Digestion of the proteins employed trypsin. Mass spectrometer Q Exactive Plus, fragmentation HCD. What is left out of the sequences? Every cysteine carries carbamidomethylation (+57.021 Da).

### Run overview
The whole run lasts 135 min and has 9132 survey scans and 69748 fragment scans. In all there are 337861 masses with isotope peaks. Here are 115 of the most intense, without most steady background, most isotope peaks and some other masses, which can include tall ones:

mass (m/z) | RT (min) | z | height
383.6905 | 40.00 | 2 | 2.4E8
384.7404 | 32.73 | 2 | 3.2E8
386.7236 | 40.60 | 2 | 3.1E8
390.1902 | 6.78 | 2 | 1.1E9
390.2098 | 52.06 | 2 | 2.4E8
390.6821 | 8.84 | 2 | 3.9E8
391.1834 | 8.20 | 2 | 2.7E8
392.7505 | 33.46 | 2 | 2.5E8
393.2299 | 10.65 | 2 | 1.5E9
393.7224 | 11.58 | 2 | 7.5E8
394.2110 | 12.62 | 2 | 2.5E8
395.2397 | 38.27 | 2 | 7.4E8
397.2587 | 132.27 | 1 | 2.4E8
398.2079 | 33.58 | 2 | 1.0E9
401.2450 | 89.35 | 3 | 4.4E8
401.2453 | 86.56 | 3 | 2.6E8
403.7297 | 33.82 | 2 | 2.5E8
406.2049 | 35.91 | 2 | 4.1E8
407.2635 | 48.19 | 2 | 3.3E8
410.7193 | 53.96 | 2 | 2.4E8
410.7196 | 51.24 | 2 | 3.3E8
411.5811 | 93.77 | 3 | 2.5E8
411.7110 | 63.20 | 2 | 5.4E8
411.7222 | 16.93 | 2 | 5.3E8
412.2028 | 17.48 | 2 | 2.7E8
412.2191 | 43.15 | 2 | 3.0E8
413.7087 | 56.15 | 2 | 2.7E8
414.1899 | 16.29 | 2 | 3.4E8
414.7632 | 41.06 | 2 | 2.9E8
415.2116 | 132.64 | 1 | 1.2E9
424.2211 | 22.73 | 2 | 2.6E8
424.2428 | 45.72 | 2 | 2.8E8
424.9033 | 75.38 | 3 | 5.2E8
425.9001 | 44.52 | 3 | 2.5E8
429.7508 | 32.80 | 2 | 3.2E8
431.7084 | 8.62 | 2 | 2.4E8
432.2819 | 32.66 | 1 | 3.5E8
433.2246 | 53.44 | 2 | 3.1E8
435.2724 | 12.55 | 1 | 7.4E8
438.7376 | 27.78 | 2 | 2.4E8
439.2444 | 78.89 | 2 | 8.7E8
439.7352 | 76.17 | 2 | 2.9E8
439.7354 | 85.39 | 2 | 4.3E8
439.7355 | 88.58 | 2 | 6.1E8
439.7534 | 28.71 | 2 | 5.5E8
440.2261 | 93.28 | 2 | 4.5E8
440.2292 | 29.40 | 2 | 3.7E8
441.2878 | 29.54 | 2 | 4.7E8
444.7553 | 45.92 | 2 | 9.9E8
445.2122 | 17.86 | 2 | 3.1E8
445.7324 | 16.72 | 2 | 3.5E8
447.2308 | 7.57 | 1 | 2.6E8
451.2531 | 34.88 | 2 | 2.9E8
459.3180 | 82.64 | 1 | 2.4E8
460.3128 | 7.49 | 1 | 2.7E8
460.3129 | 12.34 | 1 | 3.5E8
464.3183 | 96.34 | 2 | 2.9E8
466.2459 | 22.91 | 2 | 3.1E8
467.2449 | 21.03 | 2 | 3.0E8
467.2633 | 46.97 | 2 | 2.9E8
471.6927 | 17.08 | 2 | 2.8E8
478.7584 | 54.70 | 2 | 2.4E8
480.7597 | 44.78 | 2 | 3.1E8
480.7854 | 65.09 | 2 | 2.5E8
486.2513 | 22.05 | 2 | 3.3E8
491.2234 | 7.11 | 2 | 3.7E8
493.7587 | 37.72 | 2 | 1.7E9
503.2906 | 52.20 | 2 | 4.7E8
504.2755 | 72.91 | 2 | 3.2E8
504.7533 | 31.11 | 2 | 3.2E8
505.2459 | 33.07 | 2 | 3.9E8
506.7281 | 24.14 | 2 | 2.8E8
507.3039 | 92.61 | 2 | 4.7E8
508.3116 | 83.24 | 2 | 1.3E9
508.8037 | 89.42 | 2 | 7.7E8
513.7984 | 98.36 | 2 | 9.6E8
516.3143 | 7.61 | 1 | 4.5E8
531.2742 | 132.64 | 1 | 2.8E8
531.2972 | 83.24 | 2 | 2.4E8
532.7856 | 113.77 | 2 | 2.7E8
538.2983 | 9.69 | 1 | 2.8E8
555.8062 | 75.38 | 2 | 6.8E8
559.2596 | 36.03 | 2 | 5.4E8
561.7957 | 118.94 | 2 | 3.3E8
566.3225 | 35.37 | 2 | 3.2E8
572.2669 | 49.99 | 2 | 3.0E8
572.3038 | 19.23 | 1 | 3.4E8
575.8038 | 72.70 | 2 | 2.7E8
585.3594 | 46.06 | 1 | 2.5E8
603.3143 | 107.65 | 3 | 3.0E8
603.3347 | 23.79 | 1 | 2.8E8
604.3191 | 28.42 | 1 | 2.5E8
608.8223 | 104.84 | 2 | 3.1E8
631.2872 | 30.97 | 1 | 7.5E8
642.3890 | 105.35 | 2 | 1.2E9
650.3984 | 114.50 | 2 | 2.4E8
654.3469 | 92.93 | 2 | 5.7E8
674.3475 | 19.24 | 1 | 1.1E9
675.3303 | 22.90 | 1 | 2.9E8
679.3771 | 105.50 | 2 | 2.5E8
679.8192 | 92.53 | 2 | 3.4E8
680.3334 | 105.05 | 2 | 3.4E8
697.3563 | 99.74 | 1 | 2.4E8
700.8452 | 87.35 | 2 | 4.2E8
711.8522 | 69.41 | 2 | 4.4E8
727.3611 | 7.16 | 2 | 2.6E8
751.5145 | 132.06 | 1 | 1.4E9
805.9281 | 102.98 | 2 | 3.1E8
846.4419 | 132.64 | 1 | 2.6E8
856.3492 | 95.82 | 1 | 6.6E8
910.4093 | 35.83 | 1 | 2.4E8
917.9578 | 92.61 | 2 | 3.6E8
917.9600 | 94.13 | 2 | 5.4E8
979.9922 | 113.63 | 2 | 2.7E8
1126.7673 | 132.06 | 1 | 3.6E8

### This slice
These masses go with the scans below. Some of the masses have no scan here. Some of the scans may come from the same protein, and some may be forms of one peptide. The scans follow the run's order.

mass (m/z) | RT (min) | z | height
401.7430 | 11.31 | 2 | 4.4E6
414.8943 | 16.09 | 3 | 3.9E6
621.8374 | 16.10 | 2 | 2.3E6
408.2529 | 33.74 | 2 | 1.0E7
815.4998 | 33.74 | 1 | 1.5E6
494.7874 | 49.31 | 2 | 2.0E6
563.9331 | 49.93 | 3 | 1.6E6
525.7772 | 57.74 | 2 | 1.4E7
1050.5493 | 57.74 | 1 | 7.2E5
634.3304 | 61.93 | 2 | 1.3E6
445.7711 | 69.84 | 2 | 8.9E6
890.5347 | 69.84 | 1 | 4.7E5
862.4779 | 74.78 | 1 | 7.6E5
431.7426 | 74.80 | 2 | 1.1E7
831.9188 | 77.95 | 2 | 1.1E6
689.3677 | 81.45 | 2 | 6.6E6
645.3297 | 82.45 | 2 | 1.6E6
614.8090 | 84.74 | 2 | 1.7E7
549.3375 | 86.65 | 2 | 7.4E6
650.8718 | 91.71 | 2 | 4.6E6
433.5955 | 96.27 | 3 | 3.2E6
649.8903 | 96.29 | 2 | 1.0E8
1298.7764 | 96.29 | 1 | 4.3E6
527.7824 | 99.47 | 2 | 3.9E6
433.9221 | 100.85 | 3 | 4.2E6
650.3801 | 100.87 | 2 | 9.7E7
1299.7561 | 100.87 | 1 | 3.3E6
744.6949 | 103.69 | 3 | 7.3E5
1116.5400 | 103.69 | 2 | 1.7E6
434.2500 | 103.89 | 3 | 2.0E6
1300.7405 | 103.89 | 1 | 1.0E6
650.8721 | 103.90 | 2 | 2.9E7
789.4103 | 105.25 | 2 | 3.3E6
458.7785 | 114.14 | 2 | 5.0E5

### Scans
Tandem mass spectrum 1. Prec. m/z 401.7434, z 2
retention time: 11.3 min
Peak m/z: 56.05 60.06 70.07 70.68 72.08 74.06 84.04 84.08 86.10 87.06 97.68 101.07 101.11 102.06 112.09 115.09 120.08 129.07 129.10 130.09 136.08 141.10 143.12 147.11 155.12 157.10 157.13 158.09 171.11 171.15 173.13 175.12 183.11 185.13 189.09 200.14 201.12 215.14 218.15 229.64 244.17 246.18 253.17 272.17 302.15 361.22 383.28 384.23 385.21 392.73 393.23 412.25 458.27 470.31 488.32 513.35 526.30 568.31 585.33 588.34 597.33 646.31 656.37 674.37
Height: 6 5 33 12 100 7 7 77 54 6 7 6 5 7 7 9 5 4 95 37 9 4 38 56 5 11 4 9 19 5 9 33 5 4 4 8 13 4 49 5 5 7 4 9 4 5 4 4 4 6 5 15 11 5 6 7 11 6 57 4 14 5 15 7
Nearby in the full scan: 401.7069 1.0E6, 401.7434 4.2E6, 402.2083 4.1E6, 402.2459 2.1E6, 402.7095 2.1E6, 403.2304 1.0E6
Fragment assignments: 147.11 = y1+; 218.15 = y2+; 383.28 = b3+; 470.31 = b4+; 585.33 = b5+; 656.37 = b6+; 129.10 = y1-H2O+; 130.09 = y1-NH3+; 200.14 = y2-H2O+; 201.12 = y2-NH3+; 253.17 = b2-NH3+; 568.31 = b5-NH3+; 392.73 = p-H2O++; 393.23 = p-NH3++; 84.08 = imm(K-NH3); 86.10 = imm(L/I); 101.11 = imm(K); 112.09 = imm(R-NH3)
ID: RLISN[+0.9840]AK (confidence 0.98)

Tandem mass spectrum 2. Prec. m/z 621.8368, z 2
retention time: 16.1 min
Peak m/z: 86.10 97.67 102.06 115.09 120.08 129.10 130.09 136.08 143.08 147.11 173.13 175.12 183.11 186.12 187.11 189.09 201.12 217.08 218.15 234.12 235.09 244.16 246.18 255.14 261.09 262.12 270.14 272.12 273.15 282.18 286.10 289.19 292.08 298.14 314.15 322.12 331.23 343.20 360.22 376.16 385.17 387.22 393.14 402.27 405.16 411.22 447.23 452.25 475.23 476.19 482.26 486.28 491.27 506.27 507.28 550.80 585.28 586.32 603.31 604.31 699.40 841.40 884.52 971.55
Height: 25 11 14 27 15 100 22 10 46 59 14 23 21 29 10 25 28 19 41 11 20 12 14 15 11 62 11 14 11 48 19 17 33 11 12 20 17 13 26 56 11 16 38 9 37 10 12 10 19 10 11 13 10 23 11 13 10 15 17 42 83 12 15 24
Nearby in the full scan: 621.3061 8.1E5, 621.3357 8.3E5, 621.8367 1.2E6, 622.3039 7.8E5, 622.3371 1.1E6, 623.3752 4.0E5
Fragment assignments: 147.11 = y1+; 218.15 = y2+; 289.19 = y3+; 402.27 = y4+; 699.40 = y7+; 884.52 = y9+; 971.55 = y10+; 486.28 = y10++; 550.80 = y11++; 586.32 = y12++; 143.08 = b2+; 272.12 = b3+; 841.40 = b9+; 129.10 = y1-H2O+; 130.09 = y1-NH3+; 201.12 = y2-NH3+; 115.09 = a2+; 255.14 = internal SGK-H2O; 273.15 = internal SGK; 298.14 = internal PAE; 411.22 = internal PAEI; 482.26 = internal PAEIA; 86.10 = imm(L/I); 102.06 = imm(E)
ID: AAESGKPAEIAAK (confidence 0.99)

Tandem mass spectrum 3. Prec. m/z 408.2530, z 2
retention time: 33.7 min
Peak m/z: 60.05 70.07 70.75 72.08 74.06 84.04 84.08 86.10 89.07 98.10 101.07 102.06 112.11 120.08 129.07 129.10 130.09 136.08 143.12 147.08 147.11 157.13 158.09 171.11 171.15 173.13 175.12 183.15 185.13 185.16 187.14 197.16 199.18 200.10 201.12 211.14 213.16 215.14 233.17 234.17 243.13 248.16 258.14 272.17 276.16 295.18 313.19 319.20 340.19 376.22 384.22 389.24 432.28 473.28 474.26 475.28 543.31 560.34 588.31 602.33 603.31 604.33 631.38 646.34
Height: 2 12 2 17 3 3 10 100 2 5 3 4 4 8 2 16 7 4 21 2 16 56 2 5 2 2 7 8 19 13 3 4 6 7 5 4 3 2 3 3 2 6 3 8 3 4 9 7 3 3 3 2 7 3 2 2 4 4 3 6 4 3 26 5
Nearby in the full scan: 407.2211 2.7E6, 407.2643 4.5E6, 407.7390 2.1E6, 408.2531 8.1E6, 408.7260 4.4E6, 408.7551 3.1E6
Fragment assignments: 147.11 = y1+; 248.16 = y2+; 319.20 = y3+; 432.28 = y4+; 560.34 = y5+; 631.38 = y6+; 185.13 = b2+; 384.22 = b4+; 129.10 = y1-H2O+; 130.09 = y1-NH3+; 543.31 = y5-NH3+; 157.13 = a2+; 200.10 = internal AQ; 313.19 = internal LAQ; 74.06 = imm(T); 84.04 = imm(Q-NH3); 84.08 = imm(K-NH3); 86.10 = imm(L/I); 101.07 = imm(Q)
ID: ALAQLATK (confidence 0.90)

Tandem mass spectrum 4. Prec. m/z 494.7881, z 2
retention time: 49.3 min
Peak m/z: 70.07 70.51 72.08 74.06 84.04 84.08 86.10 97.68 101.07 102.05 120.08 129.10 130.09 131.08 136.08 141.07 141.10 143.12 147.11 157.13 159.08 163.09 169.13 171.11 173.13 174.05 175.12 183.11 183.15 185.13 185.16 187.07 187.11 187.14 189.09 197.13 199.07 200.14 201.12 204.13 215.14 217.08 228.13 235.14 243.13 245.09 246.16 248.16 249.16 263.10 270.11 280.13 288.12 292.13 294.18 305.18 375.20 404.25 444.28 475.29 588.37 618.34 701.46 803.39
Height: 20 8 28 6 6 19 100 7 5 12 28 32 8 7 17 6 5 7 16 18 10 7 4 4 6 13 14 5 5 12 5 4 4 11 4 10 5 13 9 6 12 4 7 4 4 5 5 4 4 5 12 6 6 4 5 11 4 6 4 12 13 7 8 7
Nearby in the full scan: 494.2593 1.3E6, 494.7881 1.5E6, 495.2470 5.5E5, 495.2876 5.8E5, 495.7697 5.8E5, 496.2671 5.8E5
Fragment assignments: 147.11 = y1+; 204.13 = y2+; 305.18 = y3+; 404.25 = y4+; 475.29 = y5+; 588.37 = y6+; 701.46 = y7+; 159.08 = b2+; 288.12 = b3+; 129.10 = y1-H2O+; 130.09 = y1-NH3+; 187.11 = y2-NH3+; 141.07 = b2-H2O+; 270.11 = b3-H2O+; 131.08 = a2+; 72.08 = imm(V); 74.06 = imm(T); 84.04 = imm(E-H2O); 84.08 = imm(K-NH3); 86.10 = imm(L/I); 102.05 = imm(E)
ID: ASEIIAVTGK (confidence 0.99)

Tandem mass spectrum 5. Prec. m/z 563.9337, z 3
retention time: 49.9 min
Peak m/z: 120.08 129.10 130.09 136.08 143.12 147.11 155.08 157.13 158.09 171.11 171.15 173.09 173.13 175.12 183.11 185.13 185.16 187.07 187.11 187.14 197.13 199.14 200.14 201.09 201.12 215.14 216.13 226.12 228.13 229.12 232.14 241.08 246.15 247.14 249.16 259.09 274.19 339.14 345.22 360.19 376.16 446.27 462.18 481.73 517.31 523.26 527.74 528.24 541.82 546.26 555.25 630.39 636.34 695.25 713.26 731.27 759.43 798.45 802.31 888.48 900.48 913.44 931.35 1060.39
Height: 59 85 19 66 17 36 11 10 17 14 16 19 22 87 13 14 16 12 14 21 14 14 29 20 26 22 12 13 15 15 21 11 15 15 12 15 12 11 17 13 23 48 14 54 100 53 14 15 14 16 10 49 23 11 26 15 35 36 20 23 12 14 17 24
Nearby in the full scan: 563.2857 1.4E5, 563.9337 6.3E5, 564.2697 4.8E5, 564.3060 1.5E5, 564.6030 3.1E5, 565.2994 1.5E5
Fragment assignments: 175.12 = y1+; 274.19 = y2+; 345.22 = y3+; 446.27 = y4+; 517.31 = y5+; 630.39 = y6+; 759.43 = y7+; 888.48 = y8+; 802.31 = b9+; 931.35 = b10+; 1060.39 = b11+; 158.09 = y1-NH3+; 713.26 = b8-H2O+; 339.14 = internal HGGS
ID: M[+15.9949]HGGSGSTAEEIATAVR (confidence 0.99)

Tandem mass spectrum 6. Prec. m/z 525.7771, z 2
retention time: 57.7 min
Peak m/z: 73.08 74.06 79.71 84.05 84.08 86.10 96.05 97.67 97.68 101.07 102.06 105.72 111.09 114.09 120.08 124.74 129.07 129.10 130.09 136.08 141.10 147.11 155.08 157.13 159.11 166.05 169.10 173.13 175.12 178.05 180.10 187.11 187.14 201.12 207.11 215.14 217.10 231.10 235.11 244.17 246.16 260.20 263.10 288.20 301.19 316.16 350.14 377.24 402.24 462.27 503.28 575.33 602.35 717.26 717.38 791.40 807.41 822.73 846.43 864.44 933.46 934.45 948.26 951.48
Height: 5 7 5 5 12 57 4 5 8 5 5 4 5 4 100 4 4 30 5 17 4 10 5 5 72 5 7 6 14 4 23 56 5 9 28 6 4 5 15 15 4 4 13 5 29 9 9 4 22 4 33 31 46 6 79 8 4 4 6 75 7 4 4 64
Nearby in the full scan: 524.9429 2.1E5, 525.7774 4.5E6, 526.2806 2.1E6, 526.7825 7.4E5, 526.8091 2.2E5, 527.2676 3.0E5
Fragment assignments: 147.11 = y1+; 244.17 = y2+; 301.19 = y3+; 402.24 = y4+; 503.28 = y5+; 602.35 = y6+; 717.38 = y7+; 864.44 = y8+; 951.48 = y9+; 187.11 = b2+; 129.10 = y1-H2O+; 130.09 = y1-NH3+; 846.43 = y8-H2O+; 933.46 = y9-H2O+; 934.45 = y9-NH3+; 169.10 = b2-H2O+; 316.16 = b3-H2O+; 159.11 = a2+; 155.08 = internal GP; 173.13 = internal VT-CO; 201.12 = internal VT; 207.11 = internal SF-CO; 217.10 = internal SF-H2O; 235.11 = internal SF; 263.10 = internal FD; 350.14 = internal SFD; 74.06 = imm(T); 84.08 = imm(K-NH3); 120.08 = imm(F)
ID: VSFDVTTGPK (confidence 0.99)

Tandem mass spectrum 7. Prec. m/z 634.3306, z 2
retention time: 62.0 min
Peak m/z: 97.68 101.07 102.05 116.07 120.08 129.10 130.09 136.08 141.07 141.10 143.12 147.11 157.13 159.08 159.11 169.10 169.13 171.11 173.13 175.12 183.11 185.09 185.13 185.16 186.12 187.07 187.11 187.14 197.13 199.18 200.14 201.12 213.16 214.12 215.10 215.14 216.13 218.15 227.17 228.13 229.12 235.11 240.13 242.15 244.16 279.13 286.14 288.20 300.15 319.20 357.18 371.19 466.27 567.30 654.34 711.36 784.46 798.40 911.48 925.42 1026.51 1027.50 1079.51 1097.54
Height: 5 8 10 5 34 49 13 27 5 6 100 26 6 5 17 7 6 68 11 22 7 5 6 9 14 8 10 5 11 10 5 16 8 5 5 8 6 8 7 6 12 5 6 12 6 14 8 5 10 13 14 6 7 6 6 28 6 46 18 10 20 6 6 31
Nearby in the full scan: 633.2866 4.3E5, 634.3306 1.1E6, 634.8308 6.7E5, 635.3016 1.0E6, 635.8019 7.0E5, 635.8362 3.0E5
Fragment assignments: 147.11 = y1+; 218.15 = y2+; 319.20 = y3+; 466.27 = y4+; 654.34 = y6+; 711.36 = y7+; 798.40 = y8+; 911.48 = y9+; 1026.51 = y10+; 1097.54 = y11+; 171.11 = b2+; 242.15 = b3+; 357.18 = b4+; 129.10 = y1-H2O+; 130.09 = y1-NH3+; 200.14 = y2-H2O+; 201.12 = y2-NH3+; 143.12 = a2+; 159.08 = internal AD-CO; 187.07 = internal AD; 229.12 = internal DL; 286.14 = internal VAD; 300.15 = internal ADL; 120.08 = imm(F)
ID: AVADLSGSTFTAK (confidence 0.99)

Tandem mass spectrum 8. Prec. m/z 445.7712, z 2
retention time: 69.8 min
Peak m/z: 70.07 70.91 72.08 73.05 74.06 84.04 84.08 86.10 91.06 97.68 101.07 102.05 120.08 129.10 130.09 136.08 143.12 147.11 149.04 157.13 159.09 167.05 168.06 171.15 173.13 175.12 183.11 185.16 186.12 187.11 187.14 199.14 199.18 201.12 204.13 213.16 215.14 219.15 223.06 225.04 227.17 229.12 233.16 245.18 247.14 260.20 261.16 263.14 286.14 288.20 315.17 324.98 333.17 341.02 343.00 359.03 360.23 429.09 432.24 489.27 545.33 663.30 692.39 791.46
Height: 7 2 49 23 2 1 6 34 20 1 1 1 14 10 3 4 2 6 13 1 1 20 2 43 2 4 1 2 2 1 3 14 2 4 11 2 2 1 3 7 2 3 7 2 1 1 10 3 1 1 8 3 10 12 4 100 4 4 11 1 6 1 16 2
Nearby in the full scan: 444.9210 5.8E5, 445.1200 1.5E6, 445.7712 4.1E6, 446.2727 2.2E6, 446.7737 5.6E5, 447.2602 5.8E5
Fragment assignments: 147.11 = y1+; 204.13 = y2+; 333.17 = y3+; 432.24 = y4+; 545.33 = y5+; 692.39 = y6+; 791.46 = y7+; 199.14 = b2+; 129.10 = y1-H2O+; 130.09 = y1-NH3+; 186.12 = y2-H2O+; 187.11 = y2-NH3+; 315.17 = y3-H2O+; 171.15 = a2+; 185.16 = internal LV-CO; 201.12 = internal VE-CO; 213.16 = internal LV; 219.15 = internal VF-CO; 229.12 = internal VE; 233.16 = internal FL-CO; 247.14 = internal VF; 261.16 = internal FL; 286.14 = internal VEG; 360.23 = internal VFL; 489.27 = internal FLVE; 72.08 = imm(V); 84.04 = imm(E-H2O); 84.08 = imm(K-NH3); 86.10 = imm(L/I); 102.05 = imm(E); 120.08 = imm(F)
ID: VVFLVEGK (confidence 0.99)

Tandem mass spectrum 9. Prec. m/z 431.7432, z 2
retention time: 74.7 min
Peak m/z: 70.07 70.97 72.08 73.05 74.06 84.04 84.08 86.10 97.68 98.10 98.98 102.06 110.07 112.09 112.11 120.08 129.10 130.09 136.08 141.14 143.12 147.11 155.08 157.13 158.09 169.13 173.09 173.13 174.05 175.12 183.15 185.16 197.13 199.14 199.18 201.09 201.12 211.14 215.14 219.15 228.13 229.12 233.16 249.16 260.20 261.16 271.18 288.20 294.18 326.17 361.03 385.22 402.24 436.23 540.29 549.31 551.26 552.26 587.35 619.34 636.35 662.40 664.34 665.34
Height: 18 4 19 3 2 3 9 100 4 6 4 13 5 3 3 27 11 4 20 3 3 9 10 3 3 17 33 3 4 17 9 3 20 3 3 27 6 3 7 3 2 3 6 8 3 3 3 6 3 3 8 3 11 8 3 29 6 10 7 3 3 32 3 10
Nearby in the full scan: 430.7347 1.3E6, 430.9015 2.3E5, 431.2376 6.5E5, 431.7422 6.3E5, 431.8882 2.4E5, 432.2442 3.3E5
Fragment assignments: 175.12 = y1+; 288.20 = y2+; 402.24 = y3+; 549.31 = y4+; 662.40 = y5+; 201.09 = b2+; 158.09 = y1-NH3+; 271.18 = y2-NH3+; 385.22 = y3-NH3+; 173.09 = a2+; 228.13 = internal NL; 233.16 = internal LF-CO; 261.16 = internal LF; 84.04 = imm(E-H2O); 86.10 = imm(L/I); 102.06 = imm(E); 112.09 = imm(R-NH3); 120.08 = imm(F)
ID: AELFNLR (confidence 0.85)

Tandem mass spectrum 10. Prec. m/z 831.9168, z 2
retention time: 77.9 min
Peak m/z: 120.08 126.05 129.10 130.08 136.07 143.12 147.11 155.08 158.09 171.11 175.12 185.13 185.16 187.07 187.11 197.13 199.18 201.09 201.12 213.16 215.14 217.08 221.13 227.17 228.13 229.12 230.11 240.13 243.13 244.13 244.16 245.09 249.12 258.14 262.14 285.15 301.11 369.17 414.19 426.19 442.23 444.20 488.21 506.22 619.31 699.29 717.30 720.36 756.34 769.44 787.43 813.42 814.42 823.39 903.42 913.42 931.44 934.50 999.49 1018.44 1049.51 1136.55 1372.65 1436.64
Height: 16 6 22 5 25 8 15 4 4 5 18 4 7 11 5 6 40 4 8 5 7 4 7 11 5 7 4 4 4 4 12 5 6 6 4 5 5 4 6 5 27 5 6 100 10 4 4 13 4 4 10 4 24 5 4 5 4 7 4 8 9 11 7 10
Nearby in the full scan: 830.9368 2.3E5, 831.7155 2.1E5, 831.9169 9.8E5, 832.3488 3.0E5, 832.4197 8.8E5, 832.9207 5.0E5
Fragment assignments: 147.11 = y1+; 262.14 = y2+; 506.22 = y4+; 619.31 = y5+; 720.36 = y6+; 934.50 = y8+; 1049.51 = y9+; 1136.55 = y10+; 1436.64 = y14+; 227.17 = b2+; 129.10 = y1-H2O+; 130.08 = y1-NH3+; 244.13 = y2-H2O+; 442.23 = y4-CH4SO+; 488.21 = y4-H2O+; 769.44 = y7-CH4SO+; 1372.65 = y14-CH4SO+; 199.18 = a2+; 823.39 = p-NH3++; 143.12 = internal IG-CO; 171.11 = internal IG; 187.07 = internal GE; 197.13 = internal TI-H2O; 215.14 = internal TI; 217.08 = internal ES; 228.13 = internal IGG; 245.09 = internal PM[+15.9949]; 285.15 = internal IGGG; 301.11 = internal GGGE
ID: LIGGGESDTITIPM[+15.9949]DK (confidence 0.99)

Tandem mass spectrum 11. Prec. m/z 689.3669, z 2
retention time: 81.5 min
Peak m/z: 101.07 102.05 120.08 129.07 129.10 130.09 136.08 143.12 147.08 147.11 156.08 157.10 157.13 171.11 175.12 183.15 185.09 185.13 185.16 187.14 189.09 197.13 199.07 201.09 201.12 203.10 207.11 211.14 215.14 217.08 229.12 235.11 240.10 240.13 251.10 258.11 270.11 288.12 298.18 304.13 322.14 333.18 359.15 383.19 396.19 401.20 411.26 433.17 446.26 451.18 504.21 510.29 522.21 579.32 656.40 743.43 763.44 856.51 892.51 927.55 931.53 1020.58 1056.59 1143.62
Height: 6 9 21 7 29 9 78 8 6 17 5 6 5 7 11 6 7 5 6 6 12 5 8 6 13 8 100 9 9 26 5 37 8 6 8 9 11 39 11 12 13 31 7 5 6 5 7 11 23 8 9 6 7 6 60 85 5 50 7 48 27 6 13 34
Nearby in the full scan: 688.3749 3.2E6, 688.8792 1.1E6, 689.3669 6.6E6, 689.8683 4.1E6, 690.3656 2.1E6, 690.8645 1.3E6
Fragment assignments: 147.11 = y1+; 333.18 = y3+; 446.26 = y4+; 656.40 = y6+; 743.43 = y7+; 856.51 = y8+; 927.55 = y9+; 1056.59 = y10+; 1143.62 = y11+; 235.11 = b2+; 322.14 = b3+; 451.18 = b4+; 522.21 = b5+; 129.10 = y1-H2O+; 130.09 = y1-NH3+; 304.13 = b3-H2O+; 433.17 = b4-H2O+; 504.21 = b5-H2O+; 207.11 = a2+; 143.12 = internal IG-CO; 157.10 = internal SP-CO; 157.13 = internal AI-CO; 171.11 = internal IG; 183.15 = internal PL-CO; 185.09 = internal SP; 185.13 = internal AI; 189.09 = internal SE-CO; 199.07 = internal SE-H2O; 201.09 = internal EA; 201.12 = internal IS; 211.14 = internal PL; 217.08 = internal SE; 251.10 = internal YS; 270.11 = internal SEA-H2O; 288.12 = internal SEA; 298.18 = internal ISP; 401.20 = internal SEAI; 411.26 = internal ISPL; 510.29 = internal PLIGE; 102.05 = imm(E); 136.08 = imm(Y)
ID: AYSEAISPLIGEK (confidence 0.99)

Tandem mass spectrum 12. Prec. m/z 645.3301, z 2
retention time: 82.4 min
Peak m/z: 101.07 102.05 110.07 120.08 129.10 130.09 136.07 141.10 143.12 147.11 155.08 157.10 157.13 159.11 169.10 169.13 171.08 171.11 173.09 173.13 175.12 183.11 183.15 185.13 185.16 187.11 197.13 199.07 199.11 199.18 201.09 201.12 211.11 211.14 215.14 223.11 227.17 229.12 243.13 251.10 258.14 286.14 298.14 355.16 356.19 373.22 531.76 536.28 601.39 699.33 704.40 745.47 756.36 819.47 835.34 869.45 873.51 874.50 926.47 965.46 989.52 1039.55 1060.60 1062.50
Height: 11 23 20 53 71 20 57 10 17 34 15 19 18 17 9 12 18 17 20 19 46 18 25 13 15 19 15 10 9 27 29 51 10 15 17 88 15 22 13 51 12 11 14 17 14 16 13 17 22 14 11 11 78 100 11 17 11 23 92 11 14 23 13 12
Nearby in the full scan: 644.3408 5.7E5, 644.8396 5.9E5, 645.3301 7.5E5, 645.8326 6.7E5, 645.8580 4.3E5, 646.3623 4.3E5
Fragment assignments: 175.12 = y1+; 373.22 = y3+; 536.28 = y4+; 699.33 = y5+; 756.36 = y6+; 869.45 = y7+; 926.47 = y8+; 1039.55 = y9+; 251.10 = b2+; 356.19 = y3-NH3+; 223.11 = a2+; 136.07 = imm(Y)
ID: SYIGLGYYPTR (confidence 0.99)

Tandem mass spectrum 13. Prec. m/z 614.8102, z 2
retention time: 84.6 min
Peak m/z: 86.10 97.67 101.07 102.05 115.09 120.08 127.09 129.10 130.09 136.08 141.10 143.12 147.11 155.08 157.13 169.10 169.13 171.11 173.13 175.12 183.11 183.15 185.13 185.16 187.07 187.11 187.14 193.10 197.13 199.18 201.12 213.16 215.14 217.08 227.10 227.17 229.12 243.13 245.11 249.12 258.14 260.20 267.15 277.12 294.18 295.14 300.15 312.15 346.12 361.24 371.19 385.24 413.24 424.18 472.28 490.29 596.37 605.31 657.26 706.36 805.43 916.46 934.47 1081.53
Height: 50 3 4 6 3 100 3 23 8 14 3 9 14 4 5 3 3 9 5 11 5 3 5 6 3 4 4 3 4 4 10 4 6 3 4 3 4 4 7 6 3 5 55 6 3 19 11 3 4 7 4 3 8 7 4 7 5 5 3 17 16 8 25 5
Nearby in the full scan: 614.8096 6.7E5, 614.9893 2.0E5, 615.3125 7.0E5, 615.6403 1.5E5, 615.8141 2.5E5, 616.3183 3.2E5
Fragment assignments: 147.11 = y1+; 260.20 = y2+; 361.24 = y3+; 490.29 = y4+; 605.31 = y5+; 706.36 = y6+; 805.43 = y7+; 934.47 = y8+; 1081.53 = y9+; 295.14 = b2+; 424.18 = b3+; 129.10 = y1-H2O+; 130.09 = y1-NH3+; 916.46 = y8-H2O+; 267.15 = a2+; 173.13 = internal VT-CO; 183.11 = internal VT-H2O; 187.14 = internal TL-CO; 197.13 = internal TL-H2O; 201.12 = internal VT; 215.14 = internal TL; 217.08 = internal TD; 229.12 = internal EV; 249.12 = internal FE-CO; 277.12 = internal FE; 346.12 = internal TDE; 86.10 = imm(L/I); 102.05 = imm(E); 120.08 = imm(F)
ID: FFEVTDETLK (confidence 0.99)

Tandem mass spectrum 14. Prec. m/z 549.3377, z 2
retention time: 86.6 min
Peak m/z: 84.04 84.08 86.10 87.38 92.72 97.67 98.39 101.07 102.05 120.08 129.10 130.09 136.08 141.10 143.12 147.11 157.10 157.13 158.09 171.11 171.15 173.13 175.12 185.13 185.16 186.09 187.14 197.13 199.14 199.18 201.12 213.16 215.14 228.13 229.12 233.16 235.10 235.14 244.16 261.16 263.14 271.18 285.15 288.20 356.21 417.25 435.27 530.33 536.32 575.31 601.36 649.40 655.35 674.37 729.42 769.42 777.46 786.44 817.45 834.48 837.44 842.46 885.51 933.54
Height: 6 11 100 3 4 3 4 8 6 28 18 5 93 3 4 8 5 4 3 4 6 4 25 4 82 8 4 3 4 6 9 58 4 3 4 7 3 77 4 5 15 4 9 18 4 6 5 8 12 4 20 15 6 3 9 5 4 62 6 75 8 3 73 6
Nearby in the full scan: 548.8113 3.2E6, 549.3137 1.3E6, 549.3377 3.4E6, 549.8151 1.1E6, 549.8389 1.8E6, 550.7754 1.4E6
Fragment assignments: 175.12 = y1+; 288.20 = y2+; 417.25 = y3+; 530.33 = y4+; 601.36 = y5+; 729.42 = y6+; 786.44 = y7+; 885.51 = y8+; 213.16 = b2+; 158.09 = y1-NH3+; 271.18 = y2-NH3+; 356.21 = y6-H2O++; 769.42 = y7-NH3+; 185.16 = a2+; 129.10 = internal VG-CO; 157.10 = internal VG; 157.13 = internal AL-CO; 171.15 = internal VV-CO; 185.13 = internal AL; 186.09 = internal GQ; 199.14 = internal VV; 285.15 = internal VGQ; 84.04 = imm(E-H2O); 86.10 = imm(L/I); 101.07 = imm(Q); 102.05 = imm(E)
ID: LVVGQALELR (confidence 0.99)
Probable co-eluting peptide: YVGQLTFIR, 2+, precursor 548.81. Ions: 263.14 = b2+; 435.27 = y3+; 536.32 = y4+; 649.40 = y5+; 777.46 = y6+; 834.48 = y7+; 933.54 = y8+

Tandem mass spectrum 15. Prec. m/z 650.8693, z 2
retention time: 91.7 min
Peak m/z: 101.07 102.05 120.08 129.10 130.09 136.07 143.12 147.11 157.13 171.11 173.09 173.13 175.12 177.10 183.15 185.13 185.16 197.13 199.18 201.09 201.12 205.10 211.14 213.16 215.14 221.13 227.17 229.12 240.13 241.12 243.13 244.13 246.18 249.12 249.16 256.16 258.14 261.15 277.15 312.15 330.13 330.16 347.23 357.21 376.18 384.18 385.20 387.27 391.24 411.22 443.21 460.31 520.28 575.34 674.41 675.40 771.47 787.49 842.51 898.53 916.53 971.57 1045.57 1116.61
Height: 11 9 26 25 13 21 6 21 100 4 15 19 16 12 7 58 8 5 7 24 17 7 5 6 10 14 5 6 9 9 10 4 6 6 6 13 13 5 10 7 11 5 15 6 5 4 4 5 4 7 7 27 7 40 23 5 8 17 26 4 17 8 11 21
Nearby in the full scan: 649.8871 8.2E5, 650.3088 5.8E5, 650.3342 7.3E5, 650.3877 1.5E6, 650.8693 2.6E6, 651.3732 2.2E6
Fragment assignments: 147.11 = y1+; 246.18 = y2+; 347.23 = y3+; 460.31 = y4+; 575.34 = y5+; 674.41 = y6+; 787.49 = y7+; 916.53 = y8+; 1045.57 = y9+; 1116.61 = y10+; 185.13 = b2+; 256.16 = b3+; 385.20 = b4+; 129.10 = y1-H2O+; 130.09 = y1-NH3+; 157.13 = a2+; 357.21 = a4+; 173.09 = internal AE-CO; 173.13 = internal TV-CO; 185.16 = internal LV-CO; 197.13 = internal LT-H2O; 201.09 = internal AE; 201.12 = internal TV; 213.16 = internal LV; 215.14 = internal LT; 229.12 = internal N[+0.9840]L; 243.13 = internal Q[+0.9840]L; 312.15 = internal N[+0.9840]LT-H2O; 330.13 = internal AEQ[+0.9840]; 330.16 = internal N[+0.9840]LT; 443.21 = internal IAEQ[+0.9840]; 102.05 = imm(E)
ID: AIAEQ[+0.9840]LVN[+0.9840]LTVK (confidence 0.99)

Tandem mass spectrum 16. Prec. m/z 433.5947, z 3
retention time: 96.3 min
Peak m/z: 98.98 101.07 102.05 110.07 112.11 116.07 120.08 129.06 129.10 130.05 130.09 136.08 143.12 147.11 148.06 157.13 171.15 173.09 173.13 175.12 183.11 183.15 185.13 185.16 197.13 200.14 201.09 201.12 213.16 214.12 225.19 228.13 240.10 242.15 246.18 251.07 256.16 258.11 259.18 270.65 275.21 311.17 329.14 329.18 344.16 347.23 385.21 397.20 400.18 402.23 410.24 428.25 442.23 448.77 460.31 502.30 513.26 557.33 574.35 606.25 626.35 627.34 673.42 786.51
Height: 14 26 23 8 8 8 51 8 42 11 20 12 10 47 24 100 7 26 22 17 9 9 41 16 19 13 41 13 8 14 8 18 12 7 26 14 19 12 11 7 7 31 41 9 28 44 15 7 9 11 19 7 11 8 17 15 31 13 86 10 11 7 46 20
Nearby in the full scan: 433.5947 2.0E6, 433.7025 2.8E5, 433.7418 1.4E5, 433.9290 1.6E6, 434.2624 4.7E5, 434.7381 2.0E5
Compared with scan 15, this peptide measures about 1.96 Da lighter. The peaks in common include scan 15's b2+, b3+, b4+, y1+, y2+, y3+ and y4+.
Fragment assignments: 147.11 = y1+; 246.18 = y2+; 347.23 = y3+; 460.31 = y4+; 574.35 = y5+; 673.42 = y6+; 786.51 = y7+; 185.13 = b2+; 256.16 = b3+; 385.21 = b4+; 513.26 = b5+; 626.35 = b6+; 129.10 = y1-H2O+; 130.09 = y1-NH3+; 557.33 = y5-NH3+; 157.13 = a2+; 173.09 = internal AE-CO; 173.13 = internal TV-CO; 183.11 = internal TV-H2O; 185.16 = internal LV-CO; 200.14 = internal NL-CO; 201.09 = internal AE; 201.12 = internal TV; 213.16 = internal LV; 214.12 = internal VN; 228.13 = internal NL; 240.10 = internal EQ-H2O; 242.15 = internal QL; 258.11 = internal EQ; 311.17 = internal NLT-H2O; 329.14 = internal AEQ; 329.18 = internal NLT; 428.25 = internal VNLT; 442.23 = internal IAEQ; 101.07 = imm(Q); 102.05 = imm(E)
ID: AIAEQLVNLTVK (confidence 0.99)

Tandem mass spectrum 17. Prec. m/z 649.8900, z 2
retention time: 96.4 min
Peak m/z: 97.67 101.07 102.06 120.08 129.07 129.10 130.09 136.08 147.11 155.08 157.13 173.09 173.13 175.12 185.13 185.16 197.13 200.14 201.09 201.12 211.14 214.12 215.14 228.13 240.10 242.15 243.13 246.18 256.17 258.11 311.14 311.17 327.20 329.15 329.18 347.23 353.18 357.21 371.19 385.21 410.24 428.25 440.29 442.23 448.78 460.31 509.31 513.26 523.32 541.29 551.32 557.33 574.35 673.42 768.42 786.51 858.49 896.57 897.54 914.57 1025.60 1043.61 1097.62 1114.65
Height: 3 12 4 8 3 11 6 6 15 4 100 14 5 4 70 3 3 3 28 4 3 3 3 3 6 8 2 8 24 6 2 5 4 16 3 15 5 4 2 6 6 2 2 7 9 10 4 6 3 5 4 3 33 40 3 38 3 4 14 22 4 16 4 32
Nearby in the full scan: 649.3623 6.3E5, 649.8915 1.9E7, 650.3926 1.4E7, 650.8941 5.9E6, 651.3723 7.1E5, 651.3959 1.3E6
Same neutral mass as scan 16, in a different charge state and at about the same time. Shared peaks include that scan's b5+, y1+, y2+, y3+, y4+, y5+, y6+ and y7+.
Fragment assignments: 147.11 = y1+; 246.18 = y2+; 347.23 = y3+; 460.31 = y4+; 574.35 = y5+; 673.42 = y6+; 786.51 = y7+; 914.57 = y8+; 1043.61 = y9+; 1114.65 = y10+; 185.13 = b2+; 256.17 = b3+; 385.21 = b4+; 513.26 = b5+; 129.10 = y1-H2O+; 130.09 = y1-NH3+; 557.33 = y5-NH3+; 897.54 = y8-NH3+; 448.78 = y8-H2O++; 1025.60 = y9-H2O+; 1097.62 = y10-NH3+; 157.13 = a2+; 357.21 = a4+; 173.09 = internal AE-CO; 173.13 = internal TV-CO; 197.13 = internal LT-H2O; 200.14 = internal NL-CO; 201.09 = internal AE; 201.12 = internal TV; 214.12 = internal VN; 215.14 = internal LT; 228.13 = internal NL; 240.10 = internal EQ-H2O; 242.15 = internal QL; 258.11 = internal EQ; 311.14 = internal AEQ-H2O; 311.17 = internal NLT-H2O; 327.20 = internal LVN; 329.15 = internal AEQ; 329.18 = internal NLT; 353.18 = internal EQL-H2O; 371.19 = internal EQL; 428.25 = internal VNLT; 440.29 = internal LVNL; 442.23 = internal IAEQ; 101.07 = imm(Q); 102.06 = imm(E)
ID: AIAEQLVNLTVK (confidence 0.99)

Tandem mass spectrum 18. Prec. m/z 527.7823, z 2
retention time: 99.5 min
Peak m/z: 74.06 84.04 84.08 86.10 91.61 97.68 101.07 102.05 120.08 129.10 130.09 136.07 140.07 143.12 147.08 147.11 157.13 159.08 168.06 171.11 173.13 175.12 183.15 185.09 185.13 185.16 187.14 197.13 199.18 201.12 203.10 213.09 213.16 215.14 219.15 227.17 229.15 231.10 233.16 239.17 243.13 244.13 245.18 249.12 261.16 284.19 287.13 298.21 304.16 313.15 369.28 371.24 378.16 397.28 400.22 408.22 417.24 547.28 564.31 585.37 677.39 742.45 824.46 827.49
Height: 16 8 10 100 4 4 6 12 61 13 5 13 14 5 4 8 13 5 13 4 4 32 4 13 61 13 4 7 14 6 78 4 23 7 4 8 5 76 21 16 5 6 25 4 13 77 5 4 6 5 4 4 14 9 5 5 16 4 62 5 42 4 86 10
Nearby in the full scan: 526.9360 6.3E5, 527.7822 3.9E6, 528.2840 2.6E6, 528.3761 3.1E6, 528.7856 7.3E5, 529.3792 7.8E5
Fragment assignments: 175.12 = y1+; 304.16 = y2+; 417.24 = y3+; 564.31 = y4+; 677.39 = y5+; 824.46 = y6+; 231.10 = b2+; 378.16 = b3+; 287.13 = y2-NH3+; 400.22 = y3-NH3+; 547.28 = y4-NH3+; 213.09 = b2-H2O+; 74.06 = a1+; 203.10 = a2+; 215.14 = internal LE-CO; 233.16 = internal FL-CO; 243.13 = internal LE; 261.16 = internal FL; 408.22 = internal FLF; 84.04 = imm(E-H2O); 86.10 = imm(L/I); 102.05 = imm(E); 120.08 = imm(F)
ID: TEFLFLER (confidence 0.99)

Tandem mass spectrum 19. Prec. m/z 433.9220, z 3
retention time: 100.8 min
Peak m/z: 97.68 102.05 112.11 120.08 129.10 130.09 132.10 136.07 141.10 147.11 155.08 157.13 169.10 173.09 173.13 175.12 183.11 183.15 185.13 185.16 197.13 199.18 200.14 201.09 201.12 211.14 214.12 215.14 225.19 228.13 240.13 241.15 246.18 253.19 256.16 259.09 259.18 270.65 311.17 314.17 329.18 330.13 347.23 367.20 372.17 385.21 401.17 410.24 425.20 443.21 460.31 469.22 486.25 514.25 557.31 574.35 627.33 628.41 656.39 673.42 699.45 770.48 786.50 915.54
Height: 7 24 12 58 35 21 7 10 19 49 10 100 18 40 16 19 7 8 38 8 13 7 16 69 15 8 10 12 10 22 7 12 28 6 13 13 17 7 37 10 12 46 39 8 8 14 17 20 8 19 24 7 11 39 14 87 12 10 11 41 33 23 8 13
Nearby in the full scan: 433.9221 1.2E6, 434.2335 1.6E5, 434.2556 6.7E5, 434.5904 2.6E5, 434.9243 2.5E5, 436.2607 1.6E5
Against scan 15, the neutral mass is about 0.98 Da lighter. Shared peaks include scan 15's b2+, b3+, b4+, y1+, y2+, y3+ and y4+. Moved by the same mass: scan 15's y5+ to 574.35, y6+ to 673.42, y7+ to 786.50, y8+ to 915.54.
Fragment assignments: 147.11 = y1+; 246.18 = y2+; 347.23 = y3+; 460.31 = y4+; 574.35 = y5+; 673.42 = y6+; 786.50 = y7+; 915.54 = y8+; 410.24 = y11+++; 185.13 = b2+; 256.16 = b3+; 385.21 = b4+; 514.25 = b5+; 627.33 = b6+; 129.10 = y1-H2O+; 130.09 = y1-NH3+; 656.39 = y6-NH3+; 367.20 = b4-H2O+; 157.13 = a2+; 486.25 = a5+; 311.17 = internal NLT-H2O; 314.17 = internal IAE; 329.18 = internal NLT; 330.13 = internal AEQ[+0.9840]; 372.17 = internal EQ[+0.9840]L; 443.21 = internal IAEQ[+0.9840]; 102.05 = imm(E)
ID: AIAEQ[+0.9840]LVNLTVK (confidence 0.99)

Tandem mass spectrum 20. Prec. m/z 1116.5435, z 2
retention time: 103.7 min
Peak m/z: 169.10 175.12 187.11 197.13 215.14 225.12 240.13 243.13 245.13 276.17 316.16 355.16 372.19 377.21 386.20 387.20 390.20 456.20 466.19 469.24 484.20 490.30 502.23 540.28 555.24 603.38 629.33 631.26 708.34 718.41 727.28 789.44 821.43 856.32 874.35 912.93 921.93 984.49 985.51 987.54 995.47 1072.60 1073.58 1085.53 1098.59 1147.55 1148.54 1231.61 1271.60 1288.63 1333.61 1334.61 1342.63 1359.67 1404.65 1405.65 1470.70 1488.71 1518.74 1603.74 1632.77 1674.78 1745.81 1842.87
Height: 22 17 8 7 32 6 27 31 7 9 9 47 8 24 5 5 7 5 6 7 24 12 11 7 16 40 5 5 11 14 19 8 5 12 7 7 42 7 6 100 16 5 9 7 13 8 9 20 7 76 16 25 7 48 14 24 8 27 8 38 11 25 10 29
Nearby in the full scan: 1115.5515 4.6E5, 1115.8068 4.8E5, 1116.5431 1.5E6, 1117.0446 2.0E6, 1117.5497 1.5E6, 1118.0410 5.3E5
Fragment assignments: 175.12 = y1+; 276.17 = y2+; 377.21 = y3+; 490.30 = y4+; 603.38 = y5+; 718.41 = y6+; 789.44 = y7+; 987.54 = y9+; 1231.61 = y11+; 1288.63 = y12+; 1359.67 = y13+; 1488.71 = y14+; 1603.74 = y15+; 1674.78 = y16+; 1745.81 = y17+; 1842.87 = y18+; 921.93 = y18++; 995.47 = y19++; 243.13 = b2+; 390.20 = b3+; 1271.60 = y12-NH3+; 1470.70 = y14-H2O+; 912.93 = y18-H2O++; 225.12 = b2-H2O+; 372.19 = b3-H2O+; 469.24 = b4-H2O+; 540.28 = b5-H2O+; 215.14 = a2+; 169.10 = internal PA; 240.13 = internal PAA; 245.13 = internal FP; 316.16 = internal FPA; 355.16 = internal PAAD; 387.20 = internal FPAA; 484.20 = internal PAADE; 555.24 = internal PAADEA
ID: EIFPAADEAGDEPTADLLTTR (confidence 0.90)

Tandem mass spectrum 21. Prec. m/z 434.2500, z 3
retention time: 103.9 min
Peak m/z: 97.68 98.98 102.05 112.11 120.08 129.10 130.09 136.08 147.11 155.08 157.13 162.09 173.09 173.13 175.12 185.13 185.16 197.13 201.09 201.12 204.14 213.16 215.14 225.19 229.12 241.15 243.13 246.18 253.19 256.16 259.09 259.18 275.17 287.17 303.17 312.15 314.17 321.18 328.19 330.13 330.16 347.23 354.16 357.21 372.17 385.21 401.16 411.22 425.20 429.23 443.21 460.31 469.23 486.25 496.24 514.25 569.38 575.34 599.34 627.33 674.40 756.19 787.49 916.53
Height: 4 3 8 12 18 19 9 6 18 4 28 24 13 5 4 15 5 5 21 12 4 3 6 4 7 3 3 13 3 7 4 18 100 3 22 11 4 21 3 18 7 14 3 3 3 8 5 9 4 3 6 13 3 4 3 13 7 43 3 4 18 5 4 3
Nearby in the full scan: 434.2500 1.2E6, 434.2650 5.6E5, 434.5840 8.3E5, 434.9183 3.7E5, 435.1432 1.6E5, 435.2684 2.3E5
The same neutral mass as scan 15, in a different charge state, but 12 min later. Recurring here: scan 15's y1+, y2+, y3+, y4+, y5+, y6+, y7+ and y8+.
Fragment assignments: 147.11 = y1+; 246.18 = y2+; 347.23 = y3+; 460.31 = y4+; 575.34 = y5+; 674.40 = y6+; 787.49 = y7+; 916.53 = y8+; 185.13 = b2+; 256.16 = b3+; 385.21 = b4+; 514.25 = b5+; 627.33 = b6+; 129.10 = y1-H2O+; 130.09 = y1-NH3+; 496.24 = b5-H2O+; 157.13 = a2+; 357.21 = a4+; 486.25 = a5+; 599.34 = a6+; 312.15 = internal N[+0.9840]LT-H2O; 314.17 = internal IAE; 328.19 = internal LVN[+0.9840]; 330.13 = internal AEQ[+0.9840]; 330.16 = internal N[+0.9840]LT; 354.16 = internal EQ[+0.9840]L-H2O; 372.17 = internal EQ[+0.9840]L; 429.23 = internal VN[+0.9840]LT; 443.21 = internal IAEQ[+0.9840]; 102.05 = imm(E)
ID: AIAEQ[+0.9840]LVN[+0.9840]LTVK (confidence 0.99)

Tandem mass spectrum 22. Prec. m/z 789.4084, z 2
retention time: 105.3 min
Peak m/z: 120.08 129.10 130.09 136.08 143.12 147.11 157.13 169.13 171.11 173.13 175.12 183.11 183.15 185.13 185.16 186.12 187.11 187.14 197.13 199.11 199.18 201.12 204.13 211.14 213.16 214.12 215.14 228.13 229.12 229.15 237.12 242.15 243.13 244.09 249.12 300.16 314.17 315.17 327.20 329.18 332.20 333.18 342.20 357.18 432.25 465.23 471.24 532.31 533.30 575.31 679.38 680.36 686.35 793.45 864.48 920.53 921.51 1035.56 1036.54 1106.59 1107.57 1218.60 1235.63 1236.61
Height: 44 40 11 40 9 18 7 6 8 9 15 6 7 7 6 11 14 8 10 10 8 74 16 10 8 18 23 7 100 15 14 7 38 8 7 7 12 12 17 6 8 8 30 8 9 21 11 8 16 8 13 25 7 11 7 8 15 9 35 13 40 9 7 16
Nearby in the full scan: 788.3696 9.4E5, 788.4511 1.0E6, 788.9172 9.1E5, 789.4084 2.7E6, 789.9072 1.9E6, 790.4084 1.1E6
Fragment assignments: 147.11 = y1+; 204.13 = y2+; 333.18 = y3+; 432.25 = y4+; 533.30 = y5+; 680.36 = y6+; 793.45 = y7+; 864.48 = y8+; 921.51 = y9+; 1036.54 = y10+; 1107.57 = y11+; 1236.61 = y12+; 229.12 = b2+; 342.20 = b3+; 471.24 = b4+; 129.10 = y1-H2O+; 130.09 = y1-NH3+; 186.12 = y2-H2O+; 187.11 = y2-NH3+; 315.17 = y3-H2O+; 1218.60 = y12-H2O+; 201.12 = a2+; 157.13 = internal AI-CO; 185.13 = internal AI; 215.14 = internal LE-CO; 242.15 = internal GAI; 243.13 = internal LE; 244.09 = internal AN[+0.9840]G; 249.12 = internal FT; 314.17 = internal LEA; 332.20 = internal AIF; 357.18 = internal N[+0.9840]GAI; 120.08 = imm(F)
ID: DLLEAN[+0.9840]GAIFTVQ[+0.9840]GK (confidence 0.99)

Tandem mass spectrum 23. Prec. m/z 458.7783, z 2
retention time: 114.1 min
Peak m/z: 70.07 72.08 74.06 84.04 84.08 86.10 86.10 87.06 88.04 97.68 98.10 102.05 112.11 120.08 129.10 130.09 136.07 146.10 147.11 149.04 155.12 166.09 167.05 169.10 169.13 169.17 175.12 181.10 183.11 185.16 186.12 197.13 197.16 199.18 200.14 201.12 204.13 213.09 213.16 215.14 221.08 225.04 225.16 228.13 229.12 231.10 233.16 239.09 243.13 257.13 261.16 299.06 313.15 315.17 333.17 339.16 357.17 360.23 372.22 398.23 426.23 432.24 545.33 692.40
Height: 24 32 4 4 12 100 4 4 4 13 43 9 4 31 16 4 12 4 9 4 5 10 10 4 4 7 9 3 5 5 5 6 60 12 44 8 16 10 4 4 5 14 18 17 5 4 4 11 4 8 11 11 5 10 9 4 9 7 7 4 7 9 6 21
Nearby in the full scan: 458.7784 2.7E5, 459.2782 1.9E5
Compared with scan 8, the neutral mass is about 26.01 Da heavier. The peaks in common include that scan's y1+, y2+, y3+, y4+, y5+ and y6+. Shifted by that mass: that scan's b2+ to 225.16.
Fragment assignments: 147.11 = y1+; 204.13 = y2+; 333.17 = y3+; 432.24 = y4+; 545.33 = y5+; 692.40 = y6+; 225.16 = b2+; 372.22 = b3+; 129.10 = y1-H2O+; 130.09 = y1-NH3+; 186.12 = y2-H2O+; 315.17 = y3-H2O+; 98.10 = a1+; 197.16 = a2+; 185.16 = internal LV-CO; 201.12 = internal VE-CO; 213.16 = internal LV; 229.12 = internal VE; 233.16 = internal FL-CO; 261.16 = internal FL; 360.23 = internal VFL; 72.08 = imm(V); 84.04 = imm(E-H2O); 84.08 = imm(K-NH3); 86.10 = imm(L/I); 102.05 = imm(E); 120.08 = imm(F)
ID: [+26.0157]-VVFLVEGK (confidence 0.85)

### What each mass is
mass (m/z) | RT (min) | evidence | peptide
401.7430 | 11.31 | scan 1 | RLISN[+0.9840]AK
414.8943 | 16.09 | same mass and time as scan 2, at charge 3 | AAESGKPAEIAAK
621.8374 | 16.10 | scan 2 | AAESGKPAEIAAK
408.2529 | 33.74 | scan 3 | ALAQLATK
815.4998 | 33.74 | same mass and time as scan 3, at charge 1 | ALAQLATK
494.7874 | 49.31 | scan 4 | ASEIIAVTGK
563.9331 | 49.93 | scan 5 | M[+15.9949]HGGSGSTAEEIATAVR
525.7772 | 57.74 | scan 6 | VSFDVTTGPK
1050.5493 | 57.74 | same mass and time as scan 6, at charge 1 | VSFDVTTGPK
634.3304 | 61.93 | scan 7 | AVADLSGSTFTAK
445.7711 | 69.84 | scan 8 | VVFLVEGK
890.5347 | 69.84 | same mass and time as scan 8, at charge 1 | VVFLVEGK
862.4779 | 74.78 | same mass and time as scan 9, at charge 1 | AELFNLR
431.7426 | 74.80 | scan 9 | AELFNLR
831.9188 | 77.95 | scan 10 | LIGGGESDTITIPM[+15.9949]DK
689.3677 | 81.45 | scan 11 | AYSEAISPLIGEK
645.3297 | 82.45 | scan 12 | SYIGLGYYPTR
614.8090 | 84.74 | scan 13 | FFEVTDETLK
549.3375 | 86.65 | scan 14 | LVVGQALELR
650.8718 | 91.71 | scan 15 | AIAEQ[+0.9840]LVN[+0.9840]LTVK
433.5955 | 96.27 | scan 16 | AIAEQLVNLTVK
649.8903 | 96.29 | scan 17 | AIAEQLVNLTVK
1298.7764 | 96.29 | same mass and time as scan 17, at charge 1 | AIAEQLVNLTVK
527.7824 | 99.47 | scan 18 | TEFLFLER
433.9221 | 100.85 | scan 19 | AIAEQ[+0.9840]LVNLTVK
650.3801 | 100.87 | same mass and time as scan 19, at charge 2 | AIAEQ[+0.9840]LVNLTVK
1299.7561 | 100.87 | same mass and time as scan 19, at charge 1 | AIAEQ[+0.9840]LVNLTVK
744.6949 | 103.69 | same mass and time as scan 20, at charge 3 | EIFPAADEAGDEPTADLLTTR
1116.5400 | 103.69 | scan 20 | EIFPAADEAGDEPTADLLTTR
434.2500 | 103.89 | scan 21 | AIAEQ[+0.9840]LVN[+0.9840]LTVK
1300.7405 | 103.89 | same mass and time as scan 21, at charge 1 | AIAEQ[+0.9840]LVN[+0.9840]LTVK
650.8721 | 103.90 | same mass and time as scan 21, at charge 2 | AIAEQ[+0.9840]LVN[+0.9840]LTVK
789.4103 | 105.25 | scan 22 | DLLEAN[+0.9840]GAIFTVQ[+0.9840]GK
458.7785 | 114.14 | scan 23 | [+26.0157]-VVFLVEGK